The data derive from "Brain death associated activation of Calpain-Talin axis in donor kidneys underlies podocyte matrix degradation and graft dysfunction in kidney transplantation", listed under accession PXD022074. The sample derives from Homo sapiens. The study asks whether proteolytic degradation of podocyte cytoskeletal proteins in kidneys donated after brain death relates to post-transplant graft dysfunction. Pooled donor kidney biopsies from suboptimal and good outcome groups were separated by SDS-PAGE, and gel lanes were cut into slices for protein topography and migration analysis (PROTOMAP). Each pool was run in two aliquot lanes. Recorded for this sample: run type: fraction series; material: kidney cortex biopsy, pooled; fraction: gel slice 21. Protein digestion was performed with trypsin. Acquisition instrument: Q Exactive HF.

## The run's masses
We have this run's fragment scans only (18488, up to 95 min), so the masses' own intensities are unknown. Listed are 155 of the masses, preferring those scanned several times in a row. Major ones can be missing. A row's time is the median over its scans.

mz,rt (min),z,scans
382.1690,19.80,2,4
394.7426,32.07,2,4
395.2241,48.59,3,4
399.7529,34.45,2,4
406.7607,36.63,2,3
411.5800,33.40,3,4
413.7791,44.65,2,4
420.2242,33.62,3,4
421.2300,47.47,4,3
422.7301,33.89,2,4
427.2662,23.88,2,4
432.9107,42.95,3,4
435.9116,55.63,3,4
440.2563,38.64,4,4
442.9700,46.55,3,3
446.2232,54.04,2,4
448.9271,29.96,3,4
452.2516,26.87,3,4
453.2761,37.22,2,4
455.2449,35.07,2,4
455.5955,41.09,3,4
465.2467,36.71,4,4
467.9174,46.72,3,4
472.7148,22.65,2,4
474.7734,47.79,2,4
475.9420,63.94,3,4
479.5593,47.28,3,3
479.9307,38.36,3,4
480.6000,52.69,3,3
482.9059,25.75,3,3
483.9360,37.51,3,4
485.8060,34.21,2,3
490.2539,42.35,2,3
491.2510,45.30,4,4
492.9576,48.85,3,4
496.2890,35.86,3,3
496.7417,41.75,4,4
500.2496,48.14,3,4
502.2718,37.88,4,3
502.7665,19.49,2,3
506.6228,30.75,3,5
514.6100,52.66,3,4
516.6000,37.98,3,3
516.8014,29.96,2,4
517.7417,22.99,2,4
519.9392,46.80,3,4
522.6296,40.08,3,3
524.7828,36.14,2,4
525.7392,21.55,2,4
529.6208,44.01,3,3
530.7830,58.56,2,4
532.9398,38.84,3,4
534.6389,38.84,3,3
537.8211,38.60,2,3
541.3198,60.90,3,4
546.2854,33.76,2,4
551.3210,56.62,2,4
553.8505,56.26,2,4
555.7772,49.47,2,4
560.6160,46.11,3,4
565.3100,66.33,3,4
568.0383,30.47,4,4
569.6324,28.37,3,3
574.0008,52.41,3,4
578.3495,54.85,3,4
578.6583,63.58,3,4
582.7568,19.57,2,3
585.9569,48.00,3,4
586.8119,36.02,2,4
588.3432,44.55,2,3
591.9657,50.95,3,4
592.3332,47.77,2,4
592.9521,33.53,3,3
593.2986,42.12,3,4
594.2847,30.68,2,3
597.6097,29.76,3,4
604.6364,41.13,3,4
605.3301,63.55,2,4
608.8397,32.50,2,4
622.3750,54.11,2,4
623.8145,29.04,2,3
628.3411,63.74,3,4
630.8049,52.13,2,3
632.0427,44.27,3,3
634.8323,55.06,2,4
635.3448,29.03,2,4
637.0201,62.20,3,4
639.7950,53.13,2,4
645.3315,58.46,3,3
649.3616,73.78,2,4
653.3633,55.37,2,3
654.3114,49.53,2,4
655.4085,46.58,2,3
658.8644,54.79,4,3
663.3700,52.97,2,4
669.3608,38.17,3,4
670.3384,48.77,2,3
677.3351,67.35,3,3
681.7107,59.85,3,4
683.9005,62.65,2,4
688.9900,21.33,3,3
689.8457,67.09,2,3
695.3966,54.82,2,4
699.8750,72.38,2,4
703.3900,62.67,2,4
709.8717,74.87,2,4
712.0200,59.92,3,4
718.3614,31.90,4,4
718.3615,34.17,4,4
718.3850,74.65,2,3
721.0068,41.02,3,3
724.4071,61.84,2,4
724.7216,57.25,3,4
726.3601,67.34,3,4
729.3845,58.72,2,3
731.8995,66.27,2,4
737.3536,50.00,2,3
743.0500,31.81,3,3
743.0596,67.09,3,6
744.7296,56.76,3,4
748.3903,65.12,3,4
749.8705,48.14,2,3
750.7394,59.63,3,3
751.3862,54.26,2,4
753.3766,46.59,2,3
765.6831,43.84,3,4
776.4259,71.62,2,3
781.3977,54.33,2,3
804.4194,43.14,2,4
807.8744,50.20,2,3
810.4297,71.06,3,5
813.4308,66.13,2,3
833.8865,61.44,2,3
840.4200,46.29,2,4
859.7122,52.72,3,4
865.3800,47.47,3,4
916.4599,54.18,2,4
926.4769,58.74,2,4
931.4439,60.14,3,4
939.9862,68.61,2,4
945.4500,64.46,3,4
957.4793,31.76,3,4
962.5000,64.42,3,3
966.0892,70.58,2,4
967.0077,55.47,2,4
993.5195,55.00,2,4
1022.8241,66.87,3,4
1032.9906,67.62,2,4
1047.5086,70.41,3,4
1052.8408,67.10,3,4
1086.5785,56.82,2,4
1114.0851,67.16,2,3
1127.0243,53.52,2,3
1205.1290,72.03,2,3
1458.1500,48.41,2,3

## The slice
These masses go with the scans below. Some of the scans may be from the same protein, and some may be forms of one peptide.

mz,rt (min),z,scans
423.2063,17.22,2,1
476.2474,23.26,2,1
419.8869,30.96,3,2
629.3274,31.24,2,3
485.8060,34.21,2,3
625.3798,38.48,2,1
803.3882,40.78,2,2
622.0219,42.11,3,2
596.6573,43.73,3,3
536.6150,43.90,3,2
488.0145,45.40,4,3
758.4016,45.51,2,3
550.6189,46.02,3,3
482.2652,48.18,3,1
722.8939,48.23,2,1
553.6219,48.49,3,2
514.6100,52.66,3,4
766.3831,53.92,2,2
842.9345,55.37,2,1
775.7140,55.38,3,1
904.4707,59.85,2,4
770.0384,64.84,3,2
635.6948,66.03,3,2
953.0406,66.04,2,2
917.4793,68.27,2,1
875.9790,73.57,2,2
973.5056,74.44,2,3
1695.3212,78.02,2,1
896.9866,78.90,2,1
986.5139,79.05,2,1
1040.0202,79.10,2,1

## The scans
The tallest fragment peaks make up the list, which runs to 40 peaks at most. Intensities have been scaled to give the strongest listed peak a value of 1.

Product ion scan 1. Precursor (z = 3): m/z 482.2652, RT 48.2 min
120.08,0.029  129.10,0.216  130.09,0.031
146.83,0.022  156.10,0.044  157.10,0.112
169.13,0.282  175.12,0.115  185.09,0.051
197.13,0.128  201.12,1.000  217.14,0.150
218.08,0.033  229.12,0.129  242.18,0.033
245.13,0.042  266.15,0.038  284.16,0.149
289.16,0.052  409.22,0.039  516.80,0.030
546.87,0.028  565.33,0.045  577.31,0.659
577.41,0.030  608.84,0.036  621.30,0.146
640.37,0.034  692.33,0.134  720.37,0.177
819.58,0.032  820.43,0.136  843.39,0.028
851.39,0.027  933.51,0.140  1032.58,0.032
Hits:
  DISPVLKDPASFR: 99%
What each peak is:
mz,ion
175.12,y1 +R
409.22,y3 +SF
577.31,y5 +PA
289.16,y5++
692.33,y6 +D
820.43,y7 +K
933.51,y8 +L
1032.58,y9 +V
516.80,y9++
565.33,y10++ +P
608.84,y11++ +S
229.12,b2 +DI
201.12,a2
157.10,int SP-CO
169.13,int PV-CO
185.09,int SP
197.13,int PV
242.18,int LK
266.15,int SPV-H2O
284.16,int SPV
120.08,imm. F

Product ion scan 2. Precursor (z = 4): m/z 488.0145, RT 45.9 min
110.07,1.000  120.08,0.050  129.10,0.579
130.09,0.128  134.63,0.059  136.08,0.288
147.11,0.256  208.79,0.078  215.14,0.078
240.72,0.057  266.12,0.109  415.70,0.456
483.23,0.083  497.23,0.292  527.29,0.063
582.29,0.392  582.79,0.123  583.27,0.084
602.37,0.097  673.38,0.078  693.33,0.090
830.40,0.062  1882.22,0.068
Hits:
  HQAQIDHYLGLANKNVK: 90%
What each peak is:
mz,ion
147.11,y1 +K
602.37,y5
266.12,b2 +HQ
693.33,b6
830.40,b7 +H
415.70,b7++
497.23,b8++ +Y
582.29,b10++ +LG
129.10,y1-H2O
130.09,y1-NH3
110.07,imm. H
136.08,imm. Y

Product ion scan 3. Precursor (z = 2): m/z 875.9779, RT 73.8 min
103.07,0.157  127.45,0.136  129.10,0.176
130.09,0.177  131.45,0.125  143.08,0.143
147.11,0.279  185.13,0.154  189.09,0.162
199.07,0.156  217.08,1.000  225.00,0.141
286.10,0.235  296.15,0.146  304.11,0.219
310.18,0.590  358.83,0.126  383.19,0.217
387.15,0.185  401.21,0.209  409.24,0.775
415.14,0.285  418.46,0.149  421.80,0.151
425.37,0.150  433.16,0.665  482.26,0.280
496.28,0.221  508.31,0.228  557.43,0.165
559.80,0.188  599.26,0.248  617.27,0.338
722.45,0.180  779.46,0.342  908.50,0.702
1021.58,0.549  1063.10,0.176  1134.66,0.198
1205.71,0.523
Hits:
  TDSEIALLEGLTVVYK: 99%
What each peak is:
mz,ion
147.11,y1 +K
310.18,y2 +Y
409.24,y3 +V
508.31,y4 +V
722.45,y6 +LT
779.46,y7 +G
908.50,y8 +E
1021.58,y9 +L
1134.66,y10 +L
1205.71,y11 +A
217.08,b2 +TD
304.11,b3 +S
433.16,b4 +E
617.27,b6 +IA
129.10,y1-H2O
130.09,y1-NH3
199.07,b2-H2O
286.10,b3-H2O
415.14,b4-H2O
599.26,b6-H2O
189.09,a2
185.13,int IA

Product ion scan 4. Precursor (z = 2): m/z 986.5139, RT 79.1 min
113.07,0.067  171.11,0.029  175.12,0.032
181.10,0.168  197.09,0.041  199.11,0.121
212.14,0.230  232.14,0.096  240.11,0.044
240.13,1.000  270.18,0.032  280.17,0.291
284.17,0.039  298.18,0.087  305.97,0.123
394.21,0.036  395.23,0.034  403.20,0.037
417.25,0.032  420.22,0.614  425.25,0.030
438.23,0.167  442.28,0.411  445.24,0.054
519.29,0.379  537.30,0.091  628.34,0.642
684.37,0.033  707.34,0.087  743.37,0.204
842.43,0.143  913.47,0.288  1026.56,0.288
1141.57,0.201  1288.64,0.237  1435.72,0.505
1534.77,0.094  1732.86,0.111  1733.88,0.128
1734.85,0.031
Hits:
  (+26)-VNPTVFFDIAVDGEPLGR: 90%
What each peak is:
mz,ion
175.12,y1 +R
232.14,y2 +G
442.28,y4 +PL
628.34,y6 +GE
743.37,y7 +D
842.43,y8 +V
913.47,y9 +A
1026.56,y10 +I
1141.57,y11 +D
1288.64,y12 +F
1435.72,y13 +F
1534.77,y14 +V
1732.86,y16 +PT
240.13,b2 +(+26)-VN
438.23,b4 +PT
537.30,b5 +V
684.37,b6 +F
425.25,y4-NH3
420.22,b4-H2O
519.29,b5-H2O
212.14,a2
171.11,int AV
181.10,int PT-H2O
199.11,int PT
280.17,int PTV-H2O
298.18,int PTV
394.21,int VFF
445.24,int PTVF
707.34,int PTVFFD

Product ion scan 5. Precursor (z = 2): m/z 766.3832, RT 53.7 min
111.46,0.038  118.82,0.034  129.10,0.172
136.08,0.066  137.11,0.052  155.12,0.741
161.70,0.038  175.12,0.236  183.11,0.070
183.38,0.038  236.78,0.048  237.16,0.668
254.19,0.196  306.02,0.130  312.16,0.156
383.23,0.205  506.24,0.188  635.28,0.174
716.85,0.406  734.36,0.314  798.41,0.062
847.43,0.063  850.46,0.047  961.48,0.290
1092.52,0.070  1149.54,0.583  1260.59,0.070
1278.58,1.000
Hits:
  (+26)-VKEGMNIVEAMER: 75%
What each peak is:
mz,ion
175.12,y1 +R
506.24,y4 +AME
635.28,y5 +E
734.36,y6 +V
847.43,y7 +I
961.48,y8 +N
1092.52,y9 +M
1149.54,y10 +G
1278.58,y11 +E
254.19,b2 +(+26)-VK
383.23,b3 +E
798.41,b7
237.16,b2-NH3

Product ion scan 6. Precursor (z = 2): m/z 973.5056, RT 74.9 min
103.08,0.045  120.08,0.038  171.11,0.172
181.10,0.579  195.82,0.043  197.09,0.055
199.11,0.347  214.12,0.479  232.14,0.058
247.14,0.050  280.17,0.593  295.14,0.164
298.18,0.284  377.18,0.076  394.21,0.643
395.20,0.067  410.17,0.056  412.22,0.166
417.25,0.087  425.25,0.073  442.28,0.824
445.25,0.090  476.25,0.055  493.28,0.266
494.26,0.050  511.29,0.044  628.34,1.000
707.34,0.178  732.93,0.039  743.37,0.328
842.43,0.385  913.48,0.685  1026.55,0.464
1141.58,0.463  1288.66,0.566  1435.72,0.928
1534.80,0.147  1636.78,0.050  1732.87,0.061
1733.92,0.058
Against scan 4, the neutral mass is about 26.02 Da lighter. Recurring here: that scan's y8, y9, y10, y11, y12, y13, y14 and y16. Shifted by that mass: scan 4's b2 to 214.12, b4 to 412.22, b5 to 511.29.
Hits:
  VNPTVFFDIAVDGEPLGR: 99%
What each peak is:
mz,ion
232.14,y2 +GR
442.28,y4 +PL
628.34,y6 +GE
743.37,y7 +D
842.43,y8 +V
913.48,y9 +A
1026.55,y10 +I
1141.58,y11 +D
1288.66,y12 +F
1435.72,y13 +F
1534.80,y14 +V
1732.87,y16 +PT
214.12,b2 +VN
412.22,b4 +PT
511.29,b5 +V
425.25,y4-NH3
197.09,b2-NH3
394.21,b4-H2O
493.28,b5-H2O
494.26,b5-NH3
171.11,int AV
181.10,int PT-H2O
199.11,int PT
247.14,int VF
280.17,int PTV-H2O
295.14,int FF
298.18,int PTV
410.17,int FFD
445.25,int PTVF
707.34,int PTVFFD
120.08,imm. F

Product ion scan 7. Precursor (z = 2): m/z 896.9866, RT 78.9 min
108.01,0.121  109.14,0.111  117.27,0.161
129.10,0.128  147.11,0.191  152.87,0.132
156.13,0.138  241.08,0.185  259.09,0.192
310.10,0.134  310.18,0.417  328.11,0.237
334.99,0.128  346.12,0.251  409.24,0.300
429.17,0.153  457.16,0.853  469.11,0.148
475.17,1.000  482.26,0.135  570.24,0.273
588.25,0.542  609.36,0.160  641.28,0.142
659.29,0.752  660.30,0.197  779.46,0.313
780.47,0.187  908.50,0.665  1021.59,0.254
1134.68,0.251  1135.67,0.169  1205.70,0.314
Against scan 3, this peptide measures about 42.02 Da heavier. Shared peaks include scan 3's y1, y2, y3, y7, y8, y9, y10 and y11. Moved by the same mass: that scan's b2 to 259.09, b3 to 346.12, b4 to 475.17, b6 to 659.29.
Hits:
  (ac)-TDSEIALLEGLTVVYK: 90%
What each peak is:
mz,ion
147.11,y1 +K
310.18,y2 +Y
409.24,y3 +V
609.36,y5 +TV
779.46,y7 +GL
908.50,y8 +E
1021.59,y9 +L
1134.68,y10 +L
1205.70,y11 +A
259.09,b2 +(ac)-TD
346.12,b3 +S
475.17,b4 +E
588.25,b5 +I
659.29,b6 +A
129.10,y1-H2O
241.08,b2-H2O
328.11,b3-H2O
457.16,b4-H2O
570.24,b5-H2O
641.28,b6-H2O

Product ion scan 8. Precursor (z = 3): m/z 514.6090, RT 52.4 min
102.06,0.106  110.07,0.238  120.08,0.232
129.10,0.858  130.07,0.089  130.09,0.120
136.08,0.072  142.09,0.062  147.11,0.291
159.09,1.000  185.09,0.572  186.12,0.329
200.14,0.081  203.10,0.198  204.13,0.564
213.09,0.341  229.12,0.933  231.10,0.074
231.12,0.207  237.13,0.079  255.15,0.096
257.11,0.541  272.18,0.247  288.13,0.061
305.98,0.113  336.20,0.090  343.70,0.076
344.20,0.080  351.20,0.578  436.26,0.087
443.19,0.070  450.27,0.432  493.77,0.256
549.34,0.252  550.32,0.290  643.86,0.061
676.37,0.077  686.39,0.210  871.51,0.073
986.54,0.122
Hits:
  (+26)-TEWLDGKHVVFGK: 75%
What each peak is:
mz,ion
147.11,y1 +K
204.13,y2 +G
351.20,y3 +F
450.27,y4 +V
549.34,y5 +V
686.39,y6 +H
343.70,y6++
871.51,y8 +GK
436.26,y8++
986.54,y9 +D
493.77,y9++
550.32,y10++ +L
257.11,b2 +(+26)-TE
443.19,b3 +W
129.10,y1-H2O
130.09,y1-NH3
186.12,y2-H2O
229.12,a2
237.13,int HV
336.20,int HVV
102.06,imm. E
110.07,imm. H
120.08,imm. F
159.09,imm. W

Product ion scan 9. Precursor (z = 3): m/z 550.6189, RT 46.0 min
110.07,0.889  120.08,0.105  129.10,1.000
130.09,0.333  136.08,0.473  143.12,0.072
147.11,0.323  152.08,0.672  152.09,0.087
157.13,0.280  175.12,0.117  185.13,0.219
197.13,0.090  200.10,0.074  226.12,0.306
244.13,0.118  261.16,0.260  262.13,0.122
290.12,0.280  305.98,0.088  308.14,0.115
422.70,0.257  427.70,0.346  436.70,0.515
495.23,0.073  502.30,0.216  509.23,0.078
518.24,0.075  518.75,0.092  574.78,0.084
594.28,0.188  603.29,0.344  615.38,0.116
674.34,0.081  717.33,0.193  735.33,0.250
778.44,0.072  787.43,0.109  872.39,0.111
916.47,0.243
Hits:
  (ac)-HQAQIDHYLGLANK: 85%
What each peak is:
mz,ion
147.11,y1 +K
261.16,y2 +N
502.30,y5 +GLA
615.38,y6 +L
778.44,y7 +Y
308.14,b2 +(ac)-HQ
735.33,b6
872.39,b7 +H
436.70,b7++
518.24,b8++ +Y
574.78,b9++ +L
603.29,b10++ +G
129.10,y1-H2O
130.09,y1-NH3
244.13,y2-NH3
290.12,b2-H2O
717.33,b6-H2O
427.70,b7-H2O++
509.23,b8-H2O++
594.28,b10-H2O++
152.08,a1
157.13,int LA-CO
185.13,int LA
200.10,int QA
110.07,imm. H
136.08,imm. Y

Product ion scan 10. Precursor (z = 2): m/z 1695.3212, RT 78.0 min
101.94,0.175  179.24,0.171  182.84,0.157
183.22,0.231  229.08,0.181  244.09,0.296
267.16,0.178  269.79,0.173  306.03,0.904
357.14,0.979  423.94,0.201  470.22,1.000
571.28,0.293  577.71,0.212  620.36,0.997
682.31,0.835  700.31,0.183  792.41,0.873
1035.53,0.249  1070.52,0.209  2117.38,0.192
Hits:
  (ac)-ADQLTEEQIAEFKEAFSLFDKDGDGTITTK: 90%
What each peak is:
mz,ion
620.36,y6
792.41,y8 +GD
1035.53,y10 +KD
229.08,b2 +(ac)-AD
357.14,b3 +Q
470.22,b4 +L
571.28,b5 +T
700.31,b6 +E
682.31,b6-H2O
244.09,int DQ

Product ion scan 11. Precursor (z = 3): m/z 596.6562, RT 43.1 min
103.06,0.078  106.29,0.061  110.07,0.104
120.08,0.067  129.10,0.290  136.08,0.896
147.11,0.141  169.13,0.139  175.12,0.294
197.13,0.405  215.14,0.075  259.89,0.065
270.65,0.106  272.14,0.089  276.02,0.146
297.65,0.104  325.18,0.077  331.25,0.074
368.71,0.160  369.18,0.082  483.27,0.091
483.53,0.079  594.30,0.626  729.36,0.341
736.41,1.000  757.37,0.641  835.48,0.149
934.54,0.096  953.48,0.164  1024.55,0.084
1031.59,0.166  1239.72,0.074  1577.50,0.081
Hits:
  RDPPQYPVVPVHLDR: 99%
What each peak is:
mz,ion
175.12,y1 +R
270.65,y4++ +HLD
736.41,y6 +PV
368.71,y6++
835.48,y7 +V
934.54,y8 +V
1031.59,y9 +P
272.14,b2 +RD
369.18,b3 +P
594.30,b5 +PQ
297.65,b5++
757.37,b6 +Y
953.48,b8 +PV
729.36,a6
169.13,int PV-CO
197.13,int PV
110.07,imm. H
136.08,imm. Y

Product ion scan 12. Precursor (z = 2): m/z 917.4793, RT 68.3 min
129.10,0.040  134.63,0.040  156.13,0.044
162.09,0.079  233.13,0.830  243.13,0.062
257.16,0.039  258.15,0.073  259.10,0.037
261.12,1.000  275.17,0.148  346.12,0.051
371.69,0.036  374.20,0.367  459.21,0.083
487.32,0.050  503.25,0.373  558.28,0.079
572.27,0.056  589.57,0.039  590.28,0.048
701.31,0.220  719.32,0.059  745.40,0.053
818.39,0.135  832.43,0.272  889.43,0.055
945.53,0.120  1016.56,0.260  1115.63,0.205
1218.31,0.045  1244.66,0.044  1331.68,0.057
Hits:
  (+26)-AYLESEVAISEELVQK: 90%
What each peak is:
mz,ion
275.17,y2 +QK
487.32,y4 +LV
745.40,y6 +EE
832.43,y7 +S
945.53,y8 +I
1016.56,y9 +A
1115.63,y10 +V
1244.66,y11 +E
1331.68,y12 +S
261.12,b2 +(+26)-AY
374.20,b3 +L
503.25,b4 +E
590.28,b5 +S
719.32,b6 +E
818.39,b7 +V
889.43,b8 +A
129.10,y1-H2O
257.16,y2-H2O
258.15,y2-NH3
572.27,b5-H2O
701.31,b6-H2O
233.13,a2
243.13,int LE
346.12,int ESE
459.21,int LESE

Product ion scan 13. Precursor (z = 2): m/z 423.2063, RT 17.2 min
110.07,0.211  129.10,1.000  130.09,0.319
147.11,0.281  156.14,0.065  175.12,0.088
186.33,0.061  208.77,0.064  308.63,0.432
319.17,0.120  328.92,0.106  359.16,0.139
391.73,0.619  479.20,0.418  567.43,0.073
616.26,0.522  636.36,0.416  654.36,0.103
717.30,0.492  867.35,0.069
Hits:
  KTHC(cam)SGR: 99%
What each peak is:
mz,ion
175.12,y1 +R
319.17,y3 +SG
479.20,y4 +C(cam)
616.26,y5 +H
308.63,y5++
717.30,y6 +T
359.16,y6++
110.07,imm. H

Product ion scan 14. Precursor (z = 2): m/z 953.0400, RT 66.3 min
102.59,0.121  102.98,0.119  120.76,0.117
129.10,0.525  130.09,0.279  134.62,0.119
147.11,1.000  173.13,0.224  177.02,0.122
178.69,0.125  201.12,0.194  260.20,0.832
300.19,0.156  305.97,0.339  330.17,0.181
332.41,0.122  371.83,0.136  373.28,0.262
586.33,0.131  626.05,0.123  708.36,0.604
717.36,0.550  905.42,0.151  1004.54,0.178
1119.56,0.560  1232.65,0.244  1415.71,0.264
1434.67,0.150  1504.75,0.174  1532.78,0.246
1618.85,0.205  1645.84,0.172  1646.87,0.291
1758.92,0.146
Hits:
  SLELYRELDLNSVLLK: 99%
What each peak is:
mz,ion
147.11,y1 +K
260.20,y2 +L
373.28,y3 +L
201.12,b2 +SL
330.17,b3 +E
1004.54,b8
1119.56,b9 +D
1232.65,b10 +L
717.36,b12++ +NS
1532.78,b13 +V
129.10,y1-H2O
130.09,y1-NH3
1415.71,b12-H2O
708.36,b12-H2O++
173.13,a2

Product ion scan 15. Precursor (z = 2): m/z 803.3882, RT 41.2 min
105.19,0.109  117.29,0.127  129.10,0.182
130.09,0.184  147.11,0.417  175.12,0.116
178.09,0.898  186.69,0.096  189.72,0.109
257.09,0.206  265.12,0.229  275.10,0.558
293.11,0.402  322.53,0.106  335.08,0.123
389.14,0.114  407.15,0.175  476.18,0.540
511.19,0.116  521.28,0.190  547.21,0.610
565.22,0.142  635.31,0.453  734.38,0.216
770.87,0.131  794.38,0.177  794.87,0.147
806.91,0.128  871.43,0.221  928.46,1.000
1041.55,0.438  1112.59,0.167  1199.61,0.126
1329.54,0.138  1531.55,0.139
Hits:
  (ac)-YSNSALGHVNC(cam)TIK: 90%
What each peak is:
mz,ion
147.11,y1 +K
521.28,y4 +C(cam)TI
635.31,y5 +N
734.38,y6 +V
871.43,y7 +H
928.46,y8 +G
1041.55,y9 +L
1112.59,y10 +A
1199.61,y11 +S
293.11,b2 +(ac)-YS
407.15,b3 +N
565.22,b5 +SA
129.10,y1-H2O
130.09,y1-NH3
275.10,b2-H2O
389.14,b3-H2O
476.18,b4-H2O
547.21,b5-H2O
1329.54,b12-NH3
178.09,a1
265.12,a2
794.38,p-H2O++
794.87,p-NH3++

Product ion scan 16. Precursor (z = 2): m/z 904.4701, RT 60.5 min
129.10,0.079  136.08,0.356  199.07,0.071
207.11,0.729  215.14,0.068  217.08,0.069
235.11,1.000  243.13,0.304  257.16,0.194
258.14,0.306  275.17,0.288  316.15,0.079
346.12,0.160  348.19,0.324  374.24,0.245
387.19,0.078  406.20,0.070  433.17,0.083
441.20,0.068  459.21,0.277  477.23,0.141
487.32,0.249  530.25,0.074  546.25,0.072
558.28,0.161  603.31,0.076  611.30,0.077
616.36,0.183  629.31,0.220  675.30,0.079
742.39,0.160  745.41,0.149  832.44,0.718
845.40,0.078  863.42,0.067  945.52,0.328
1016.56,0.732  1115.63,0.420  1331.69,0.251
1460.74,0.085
Relative to scan 12, this peptide measures about 26.02 Da lighter. The peaks in common include scan 12's y2, y4, y6, y7, y8, y9, y10 and y12. Shifted by that mass: that scan's b2 to 235.11, b3 to 348.19, b4 to 477.23, b8 to 863.42.
Hits:
  AYLESEVAISEELVQK: 99%
What each peak is:
mz,ion
275.17,y2 +QK
374.24,y3 +V
487.32,y4 +L
616.36,y5 +E
745.41,y6 +E
832.44,y7 +S
945.52,y8 +I
1016.56,y9 +A
1115.63,y10 +V
1331.69,y12 +SE
1460.74,y13 +E
235.11,b2 +AY
348.19,b3 +L
477.23,b4 +E
863.42,b8
129.10,y1-H2O
257.16,y2-H2O
258.14,y2-NH3
546.25,b5-H2O
675.30,b6-H2O
845.40,b8-H2O
207.11,a2
199.07,int ES-H2O
215.14,int LE-CO
217.08,int ES
243.13,int LE
316.15,int SEV
346.12,int ESE
406.20,int YLE
459.21,int LESE
136.08,imm. Y

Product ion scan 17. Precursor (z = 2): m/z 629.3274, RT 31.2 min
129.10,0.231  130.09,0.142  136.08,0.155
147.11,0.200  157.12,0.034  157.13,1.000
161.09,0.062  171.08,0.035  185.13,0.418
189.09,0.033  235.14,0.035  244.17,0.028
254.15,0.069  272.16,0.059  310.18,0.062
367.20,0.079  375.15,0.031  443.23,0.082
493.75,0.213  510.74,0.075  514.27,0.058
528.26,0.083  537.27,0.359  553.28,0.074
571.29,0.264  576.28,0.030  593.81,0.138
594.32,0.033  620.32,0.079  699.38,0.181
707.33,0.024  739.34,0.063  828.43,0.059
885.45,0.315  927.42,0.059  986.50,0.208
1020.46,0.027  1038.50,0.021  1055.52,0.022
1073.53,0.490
Hits:
  ALSTGEKGFGYK: 99%
What each peak is:
mz,ion
147.11,y1 +K
310.18,y2 +Y
367.20,y3 +G
514.27,y4 +F
571.29,y5 +G
699.38,y6 +K
828.43,y7 +E
885.45,y8 +G
443.23,y8++
986.50,y9 +T
493.75,y9++
1073.53,y10 +S
537.27,y10++
593.81,y11++ +L
185.13,b2 +AL
272.16,b3 +S
129.10,y1-H2O
130.09,y1-NH3
1055.52,y10-H2O
528.26,y10-H2O++
254.15,b3-H2O
157.13,a2
244.17,a3
620.32,p-H2O++
161.09,int ST-CO
171.08,int ST-H2O
189.09,int ST
375.15,int STGE
136.08,imm. Y

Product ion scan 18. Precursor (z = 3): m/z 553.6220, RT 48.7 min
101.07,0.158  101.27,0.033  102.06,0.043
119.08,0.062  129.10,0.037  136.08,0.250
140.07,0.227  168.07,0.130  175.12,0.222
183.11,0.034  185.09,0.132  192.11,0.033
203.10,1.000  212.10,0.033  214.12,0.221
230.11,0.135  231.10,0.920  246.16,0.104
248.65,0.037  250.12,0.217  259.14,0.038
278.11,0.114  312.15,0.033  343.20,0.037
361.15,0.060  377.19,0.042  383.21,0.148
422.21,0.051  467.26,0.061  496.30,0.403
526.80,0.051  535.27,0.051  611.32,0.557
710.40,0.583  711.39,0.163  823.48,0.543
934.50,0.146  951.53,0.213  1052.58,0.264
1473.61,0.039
Hits:
  TEVNYTQLVDLHAR: 99%
What each peak is:
mz,ion
175.12,y1 +R
246.16,y2 +A
383.21,y3 +H
192.11,y3++
496.30,y4 +L
248.65,y4++
611.32,y5 +D
710.40,y6 +V
823.48,y7 +L
951.53,y8 +Q
1052.58,y9 +T
526.80,y9++
231.10,b2 +TE
934.50,y8-NH3
467.26,y8-H2O++
312.15,b3-H2O
203.10,a2
214.12,int VN
230.11,int TQ
250.12,int NY-CO
278.11,int NY
343.20,int TQL
101.07,imm. Q
102.06,imm. E
136.08,imm. Y

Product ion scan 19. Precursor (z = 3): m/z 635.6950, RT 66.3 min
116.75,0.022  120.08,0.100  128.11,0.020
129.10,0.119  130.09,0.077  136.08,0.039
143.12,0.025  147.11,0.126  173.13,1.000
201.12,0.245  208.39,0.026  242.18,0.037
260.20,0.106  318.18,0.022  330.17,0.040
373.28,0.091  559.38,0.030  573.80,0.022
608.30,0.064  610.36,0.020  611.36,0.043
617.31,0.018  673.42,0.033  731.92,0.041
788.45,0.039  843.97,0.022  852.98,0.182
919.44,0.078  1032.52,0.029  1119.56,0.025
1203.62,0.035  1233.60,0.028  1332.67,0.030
The same neutral mass as scan 14, in a different charge state and at about the same time. Recurring here: that scan's b2, b3, b9, y1, y2 and y3.
Hits:
  SLELYRELDLNSVLLK: 99%
What each peak is:
mz,ion
147.11,y1 +K
260.20,y2 +L
373.28,y3 +L
559.38,y5 +SV
673.42,y6 +N
731.92,y12++
788.45,y13++ +L
852.98,y14++ +E
201.12,b2 +SL
330.17,b3 +E
1119.56,b9
129.10,y1-H2O
130.09,y1-NH3
242.18,y2-H2O
843.97,y14-H2O++
173.13,a2
136.08,imm. Y

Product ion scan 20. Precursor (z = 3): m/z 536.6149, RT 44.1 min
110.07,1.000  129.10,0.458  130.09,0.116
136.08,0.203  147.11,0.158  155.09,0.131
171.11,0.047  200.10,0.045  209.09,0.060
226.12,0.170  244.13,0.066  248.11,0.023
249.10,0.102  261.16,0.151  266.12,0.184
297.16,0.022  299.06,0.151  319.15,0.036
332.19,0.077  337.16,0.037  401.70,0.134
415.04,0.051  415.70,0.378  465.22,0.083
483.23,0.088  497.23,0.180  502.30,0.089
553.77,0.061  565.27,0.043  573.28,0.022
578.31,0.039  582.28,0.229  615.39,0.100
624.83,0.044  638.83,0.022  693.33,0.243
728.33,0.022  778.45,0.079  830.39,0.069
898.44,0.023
Against scan 9, the neutral mass is about 42.01 Da lighter. Shared peaks include that scan's y1, y2, y5, y6 and y7. Shifted by that mass, divided by the ion's charge: that scan's b2 to 266.12, b6 to 693.33, b7 to 830.39, b7++ to 415.70, b8++ to 497.23.
Hits:
  HQAQIDHYLGLANK: 99%
What each peak is:
mz,ion
147.11,y1 +K
261.16,y2 +N
332.19,y3 +A
502.30,y5 +GL
615.39,y6 +L
778.45,y7 +Y
266.12,b2 +HQ
337.16,b3 +A
465.22,b4 +Q
578.31,b5 +I
693.33,b6 +D
830.39,b7 +H
415.70,b7++
497.23,b8++ +Y
553.77,b9++ +L
582.28,b10++ +G
638.83,b11++ +L
129.10,y1-H2O
130.09,y1-NH3
244.13,y2-NH3
248.11,b2-H2O
249.10,b2-NH3
319.15,b3-H2O
573.28,b10-H2O++
171.11,int LG
200.10,int QA
110.07,imm. H
136.08,imm. Y

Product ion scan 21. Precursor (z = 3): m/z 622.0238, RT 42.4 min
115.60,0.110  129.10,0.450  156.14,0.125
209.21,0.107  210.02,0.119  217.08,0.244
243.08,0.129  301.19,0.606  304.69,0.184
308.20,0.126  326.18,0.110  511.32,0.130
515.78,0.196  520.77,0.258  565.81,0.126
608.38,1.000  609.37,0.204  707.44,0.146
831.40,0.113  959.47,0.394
Hits:
  SELERESKVVVPPLPGK: 90%
What each peak is:
mz,ion
301.19,y3 +PGK
511.32,y5 +PL
608.38,y6 +P
304.69,y6++
707.44,y7 +V
217.08,b2 +SE
831.40,b7
959.47,b8 +K
129.10,y1-H2O
520.77,b9-H2O++
308.20,int PPL

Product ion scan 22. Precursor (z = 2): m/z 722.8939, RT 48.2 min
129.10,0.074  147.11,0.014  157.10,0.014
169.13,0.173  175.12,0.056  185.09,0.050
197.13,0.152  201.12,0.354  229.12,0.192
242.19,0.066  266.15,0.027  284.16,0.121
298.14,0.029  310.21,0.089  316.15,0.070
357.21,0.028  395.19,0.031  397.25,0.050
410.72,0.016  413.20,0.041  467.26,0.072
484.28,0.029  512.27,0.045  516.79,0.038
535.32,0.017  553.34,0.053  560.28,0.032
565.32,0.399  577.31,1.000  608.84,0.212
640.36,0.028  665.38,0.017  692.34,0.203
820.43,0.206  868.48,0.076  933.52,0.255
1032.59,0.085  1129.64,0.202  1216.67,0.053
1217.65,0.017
Same neutral mass as scan 1, at another charge and at about the same time. Recurring here: that scan's y5, y6, y7, y8, y9, y9++, y10++ and y11++.
Hits:
  DISPVLKDPASFR: 99%
What each peak is:
mz,ion
175.12,y1 +R
577.31,y5
692.34,y6 +D
820.43,y7 +K
410.72,y7++
933.52,y8 +L
467.26,y8++
1032.59,y9 +V
516.79,y9++
1129.64,y10 +P
565.32,y10++
1216.67,y11 +S
608.84,y11++
665.38,y12++ +I
229.12,b2 +DI
316.15,b3 +S
413.20,b4 +P
512.27,b5 +V
868.48,b8 +LKD
560.28,y5-NH3
298.14,b3-H2O
395.19,b4-H2O
201.12,a2
484.28,a5
157.10,int SP-CO
169.13,int PV-CO
185.09,int SP
197.13,int PV
242.19,int LK
266.15,int SPV-H2O
284.16,int SPV
310.21,int PVL
357.21,int LKD
397.25,int ISPV
553.34,int PVLKD

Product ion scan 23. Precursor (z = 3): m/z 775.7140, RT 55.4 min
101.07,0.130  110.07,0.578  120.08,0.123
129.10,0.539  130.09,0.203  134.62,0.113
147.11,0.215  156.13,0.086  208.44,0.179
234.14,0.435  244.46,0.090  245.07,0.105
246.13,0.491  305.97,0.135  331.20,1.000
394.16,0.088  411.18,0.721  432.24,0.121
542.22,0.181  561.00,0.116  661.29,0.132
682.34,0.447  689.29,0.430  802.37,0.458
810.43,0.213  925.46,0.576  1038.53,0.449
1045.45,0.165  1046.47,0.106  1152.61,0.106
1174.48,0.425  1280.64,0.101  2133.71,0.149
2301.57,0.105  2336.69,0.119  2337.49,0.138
Hits:
  C(cam)LHMFLQDEIIDKSYTPSK: 99%
What each peak is:
mz,ion
147.11,y1 +K
234.14,y2 +S
331.20,y3 +P
432.24,y4 +T
682.34,y6 +SY
810.43,y7 +K
925.46,y8 +D
1038.53,y9 +I
411.18,b3 +C(cam)LH
542.22,b4 +M
689.29,b5 +F
802.37,b6 +L
1045.45,b8 +QD
1174.48,b9 +E
129.10,y1-H2O
130.09,y1-NH3
246.13,a2
661.29,a5
245.07,int DE
101.07,imm. Q
110.07,imm. H
120.08,imm. F

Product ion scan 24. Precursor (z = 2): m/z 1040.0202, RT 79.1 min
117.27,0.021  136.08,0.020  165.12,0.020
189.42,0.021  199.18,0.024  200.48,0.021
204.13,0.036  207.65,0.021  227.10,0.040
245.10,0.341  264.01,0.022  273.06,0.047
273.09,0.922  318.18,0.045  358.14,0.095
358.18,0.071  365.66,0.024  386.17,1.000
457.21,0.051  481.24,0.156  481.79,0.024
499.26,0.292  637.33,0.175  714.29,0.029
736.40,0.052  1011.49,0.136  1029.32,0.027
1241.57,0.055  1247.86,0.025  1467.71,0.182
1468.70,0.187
Hits:
  (+26)-DMIILPEMVGSMVGVYNGK: 85%
What each peak is:
mz,ion
204.13,y2 +GK
318.18,y3 +N
481.24,y4 +Y
637.33,y6 +GV
736.40,y7 +V
1011.49,y10 +GSM
1467.71,y14
273.09,b2 +(+26)-DM
386.17,b3 +I
499.26,b4 +I
245.10,a2
358.18,a3
227.10,int PE
358.14,int PEM
457.21,int PEMV
136.08,imm. Y

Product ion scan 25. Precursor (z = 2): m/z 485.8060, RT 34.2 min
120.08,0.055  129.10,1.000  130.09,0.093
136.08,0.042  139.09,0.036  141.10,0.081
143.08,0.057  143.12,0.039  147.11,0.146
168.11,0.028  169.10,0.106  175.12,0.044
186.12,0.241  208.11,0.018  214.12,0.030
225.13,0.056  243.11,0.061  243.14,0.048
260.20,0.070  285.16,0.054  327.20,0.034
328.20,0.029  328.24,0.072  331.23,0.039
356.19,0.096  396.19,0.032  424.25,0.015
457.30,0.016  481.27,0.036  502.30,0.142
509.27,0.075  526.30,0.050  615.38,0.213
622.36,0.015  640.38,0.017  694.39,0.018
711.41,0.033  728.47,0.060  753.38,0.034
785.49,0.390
Hits:
  GKGILGNAIK: 99%
What each peak is:
mz,ion
147.11,y1 +K
260.20,y2 +I
331.23,y3 +A
502.30,y5 +GN
615.38,y6 +L
728.47,y7 +I
785.49,y8 +G
457.30,y9++ +K
186.12,b2 +GK
243.14,b3 +G
640.38,b7
711.41,b8 +A
129.10,y1-H2O
130.09,y1-NH3
168.11,b2-H2O
169.10,b2-NH3
225.13,b3-H2O
694.39,b8-NH3
243.11,int GNA
285.16,int LGN

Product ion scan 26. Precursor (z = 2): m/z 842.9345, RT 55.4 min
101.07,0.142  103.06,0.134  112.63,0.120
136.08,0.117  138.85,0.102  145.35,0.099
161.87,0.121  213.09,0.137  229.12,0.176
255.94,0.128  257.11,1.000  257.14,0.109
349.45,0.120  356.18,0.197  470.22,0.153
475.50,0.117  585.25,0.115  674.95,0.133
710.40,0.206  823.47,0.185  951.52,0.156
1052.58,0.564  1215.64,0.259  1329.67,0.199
Relative to scan 18, this peptide measures about 26.01 Da heavier. The peaks in common include that scan's y6, y7, y8 and y9. Shifted by that mass: that scan's b2 to 257.11.
Hits:
  (+26)-TEVNYTQLVDLHAR: 85%
What each peak is:
mz,ion
710.40,y6
823.47,y7 +L
951.52,y8 +Q
1052.58,y9 +T
1215.64,y10 +Y
1329.67,y11 +N
257.11,b2 +(+26)-TE
356.18,b3 +V
470.22,b4 +N
229.12,a2
101.07,imm. Q
136.08,imm. Y

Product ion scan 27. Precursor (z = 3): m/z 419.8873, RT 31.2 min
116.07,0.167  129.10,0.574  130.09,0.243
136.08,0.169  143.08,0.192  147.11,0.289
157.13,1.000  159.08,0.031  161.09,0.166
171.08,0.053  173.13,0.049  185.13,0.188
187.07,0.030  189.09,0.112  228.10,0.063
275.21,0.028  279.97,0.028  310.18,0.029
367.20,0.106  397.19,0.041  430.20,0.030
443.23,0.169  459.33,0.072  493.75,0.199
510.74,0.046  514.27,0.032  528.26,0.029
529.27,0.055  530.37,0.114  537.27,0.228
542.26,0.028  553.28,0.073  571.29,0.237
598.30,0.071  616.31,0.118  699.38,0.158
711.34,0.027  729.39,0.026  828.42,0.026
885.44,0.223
Same neutral mass as scan 17, at another charge and at about the same time. The peaks in common include scan 17's y4, y5, y6, y7, y8, y8++, y9++ and y10++.
Hits:
  ALSTGEKGFGYK: 99%
What each peak is:
mz,ion
147.11,y1 +K
310.18,y2 +Y
367.20,y3 +G
514.27,y4 +F
571.29,y5 +G
699.38,y6 +K
828.42,y7 +E
885.44,y8 +G
443.23,y8++
493.75,y9++ +T
537.27,y10++ +S
185.13,b2 +AL
129.10,y1-H2O
130.09,y1-NH3
528.26,y10-H2O++
157.13,a2
159.08,int TG
161.09,int ST-CO
171.08,int ST-H2O
187.07,int GE
189.09,int ST
136.08,imm. Y
Apparently also in the isolation window: ERSGVSLAALKK, charge 3, m/z 420.25; its peaks: y2 275.21, b4 430.20, y4 459.33, b5 529.27, y5 530.37, b6 616.31, b7 729.39

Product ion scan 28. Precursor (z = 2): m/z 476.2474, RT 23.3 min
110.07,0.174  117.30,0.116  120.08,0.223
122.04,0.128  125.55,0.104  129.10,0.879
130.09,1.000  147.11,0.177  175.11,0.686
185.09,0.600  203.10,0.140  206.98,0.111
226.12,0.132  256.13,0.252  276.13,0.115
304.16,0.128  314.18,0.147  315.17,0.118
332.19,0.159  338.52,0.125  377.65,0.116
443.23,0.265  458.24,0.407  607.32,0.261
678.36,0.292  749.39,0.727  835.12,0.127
Hits:
  TTAAFQQGK: 99%
What each peak is:
mz,ion
147.11,y1 +K
332.19,y3 +QG
607.32,y5 +FQ
304.16,y5++
678.36,y6 +A
749.39,y7 +A
203.10,b2 +TT
129.10,y1-H2O
130.09,y1-NH3
314.18,y3-H2O
315.17,y3-NH3
443.23,y4-NH3
185.09,b2-H2O
256.13,b3-H2O
175.11,a2
120.08,imm. F

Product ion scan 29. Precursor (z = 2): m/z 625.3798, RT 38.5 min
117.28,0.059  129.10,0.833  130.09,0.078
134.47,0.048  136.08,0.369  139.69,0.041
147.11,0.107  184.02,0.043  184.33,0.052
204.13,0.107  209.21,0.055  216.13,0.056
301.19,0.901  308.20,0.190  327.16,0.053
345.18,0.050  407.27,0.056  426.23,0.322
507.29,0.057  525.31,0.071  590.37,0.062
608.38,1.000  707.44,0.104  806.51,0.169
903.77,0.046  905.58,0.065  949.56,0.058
Compared with scan 21, this peptide measures about 614.30 Da lighter. The peaks in common include that scan's y3, y6 and y7.
Hits:
  ESKVVVPPLPGK: 99%
What each peak is:
mz,ion
147.11,y1 +K
204.13,y2 +G
301.19,y3 +P
608.38,y6 +PPL
707.44,y7 +V
806.51,y8 +V
905.58,y9 +V
345.18,b3 +ESK
129.10,y1-H2O
130.09,y1-NH3
327.16,b3-H2O
426.23,b4-H2O
525.31,b5-H2O
216.13,int SK
308.20,int PPL
407.27,int VPPL

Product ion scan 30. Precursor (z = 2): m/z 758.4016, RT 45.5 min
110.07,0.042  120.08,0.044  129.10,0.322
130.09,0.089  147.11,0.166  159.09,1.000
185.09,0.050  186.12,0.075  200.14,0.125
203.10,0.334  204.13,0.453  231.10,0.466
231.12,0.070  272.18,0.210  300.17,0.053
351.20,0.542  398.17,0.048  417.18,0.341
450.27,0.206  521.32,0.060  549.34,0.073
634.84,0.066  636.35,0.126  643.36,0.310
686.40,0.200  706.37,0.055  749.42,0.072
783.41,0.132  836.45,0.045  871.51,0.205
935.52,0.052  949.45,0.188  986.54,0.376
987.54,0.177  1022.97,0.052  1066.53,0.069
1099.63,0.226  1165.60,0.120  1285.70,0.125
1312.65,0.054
Hits:
  TEWLDGKHVVFGK: 99%
What each peak is:
mz,ion
147.11,y1 +K
204.13,y2 +G
351.20,y3 +F
450.27,y4 +V
549.34,y5 +V
686.40,y6 +H
871.51,y8 +GK
986.54,y9 +D
1099.63,y10 +L
1285.70,y11 +W
643.36,y11++
231.10,b2 +TE
417.18,b3 +W
1066.53,b9
1165.60,b10 +V
1312.65,b11 +F
129.10,y1-H2O
130.09,y1-NH3
186.12,y2-H2O
634.84,y11-NH3++
949.45,b8-H2O
203.10,a2
272.18,int WL-CO
300.17,int WL
110.07,imm. H
120.08,imm. F
159.09,imm. W

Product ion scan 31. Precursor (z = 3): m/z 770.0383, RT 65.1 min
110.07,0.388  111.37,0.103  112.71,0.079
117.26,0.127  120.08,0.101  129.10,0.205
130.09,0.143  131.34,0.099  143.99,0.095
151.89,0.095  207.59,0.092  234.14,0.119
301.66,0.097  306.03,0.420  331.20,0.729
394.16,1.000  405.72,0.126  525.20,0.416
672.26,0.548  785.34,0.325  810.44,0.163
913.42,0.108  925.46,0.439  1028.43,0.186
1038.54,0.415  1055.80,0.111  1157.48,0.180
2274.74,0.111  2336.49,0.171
Relative to scan 23, this peptide measures about 17.03 Da lighter. Shared peaks include that scan's y2, y3, y7, y8 and y9. Shifted by that mass: scan 23's b3 to 394.16, b4 to 525.20, b5 to 672.26, b6 to 785.34, b8 to 1028.43.
Hits:
  C(pyrocam)LHMFLQDEIIDKSYTPSK: 70%
What each peak is:
mz,ion
234.14,y2 +SK
331.20,y3 +P
810.44,y7
405.72,y7++
925.46,y8 +D
1038.54,y9 +I
394.16,b3 +C(pyrocam)LH
525.20,b4 +M
672.26,b5 +F
785.34,b6 +L
913.42,b7 +Q
1028.43,b8 +D
1157.48,b9 +E
129.10,y1-H2O
130.09,y1-NH3
110.07,imm. H
120.08,imm. F

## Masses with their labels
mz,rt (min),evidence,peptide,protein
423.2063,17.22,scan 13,KTHC(cam)SGR,SNRPC
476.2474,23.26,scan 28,TTAAFQQGK,SNRPC
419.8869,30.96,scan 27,ALSTGEKGFGYK,PPIA
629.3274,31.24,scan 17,ALSTGEKGFGYK,PPIA
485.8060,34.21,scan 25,GKGILGNAIK,GPX4
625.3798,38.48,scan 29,ESKVVVPPLPGK,SNX3
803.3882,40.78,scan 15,(ac)-YSNSALGHVNC(cam)TIK,RTN4
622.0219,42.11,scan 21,SELERESKVVVPPLPGK,SNX3
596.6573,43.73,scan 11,RDPPQYPVVPVHLDR,RNASE2
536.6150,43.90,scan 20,HQAQIDHYLGLANK,RTN4
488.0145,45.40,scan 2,HQAQIDHYLGLANKNVK,RTN4
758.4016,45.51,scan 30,TEWLDGKHVVFGK,PPIA
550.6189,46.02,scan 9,(ac)-HQAQIDHYLGLANK,RTN4
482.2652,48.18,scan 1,DISPVLKDPASFR,APRT
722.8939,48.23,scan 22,DISPVLKDPASFR,APRT
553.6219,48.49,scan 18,TEVNYTQLVDLHAR,GPX4
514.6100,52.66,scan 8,(+26)-TEWLDGKHVVFGK (uncertain),"PPIA, if the peptide is right"
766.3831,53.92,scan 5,(+26)-VKEGMNIVEAMER (uncertain),"PPIA, if the peptide is right"
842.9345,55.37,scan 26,(+26)-TEVNYTQLVDLHAR,GPX4
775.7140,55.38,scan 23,C(cam)LHMFLQDEIIDKSYTPSK,SNX3
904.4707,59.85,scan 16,AYLESEVAISEELVQK,RTN4
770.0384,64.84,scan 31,C(pyrocam)LHMFLQDEIIDKSYTPSK (uncertain),"SNX3, if the peptide is right"
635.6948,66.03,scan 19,SLELYRELDLNSVLLK,RNASET2
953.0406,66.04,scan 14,SLELYRELDLNSVLLK,RNASET2
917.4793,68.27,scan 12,(+26)-AYLESEVAISEELVQK,RTN4
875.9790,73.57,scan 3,TDSEIALLEGLTVVYK,COPZ1
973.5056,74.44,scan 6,VNPTVFFDIAVDGEPLGR,PPIA
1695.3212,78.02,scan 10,(ac)-ADQLTEEQIAEFKEAFSLFDKDGDGTITTK,CALM1
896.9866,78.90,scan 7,(ac)-TDSEIALLEGLTVVYK,COPZ1
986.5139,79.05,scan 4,(+26)-VNPTVFFDIAVDGEPLGR,PPIA
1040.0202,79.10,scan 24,(+26)-DMIILPEMVGSMVGVYNGK,RPS15

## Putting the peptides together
- Scans 2, 9, 12, 15, 16 and 20: 4 peptides of Reticulon-4 (RTN4, Q9NQC3). These scans cover residues 1075-1104 and 1158-1174 of its 1192 residues.
- Scans 4, 6, 17, 27 and 30: 3 peptides of Peptidyl-prolyl cis-trans isomerase A (PPIA, P62937). These scans cover residues 2-19, 38-49 and 119-131 of its 165 residues. Scans 5 and 8 may belong here too.
- Scans 13 and 28: 2 peptides of U1 small nuclear ribonucleoprotein C (SNRPC, P09234). These scans cover residues 22-28 and 53-61 of its 159 residues.
- Scans 18, 25 and 26: 2 peptides of Phospholipid hydroperoxide glutathione peroxidase GPX4 (GPX4, P36969). These scans cover residues 76-89 and 153-162 of its 197 residues.
- Scans 21, 23 and 29: 3 peptides of Sorting nexin-3 (SNX3, O60493). These scans cover residues 79-95 and 140-158 of its 162 residues. Scan 31 may belong here too.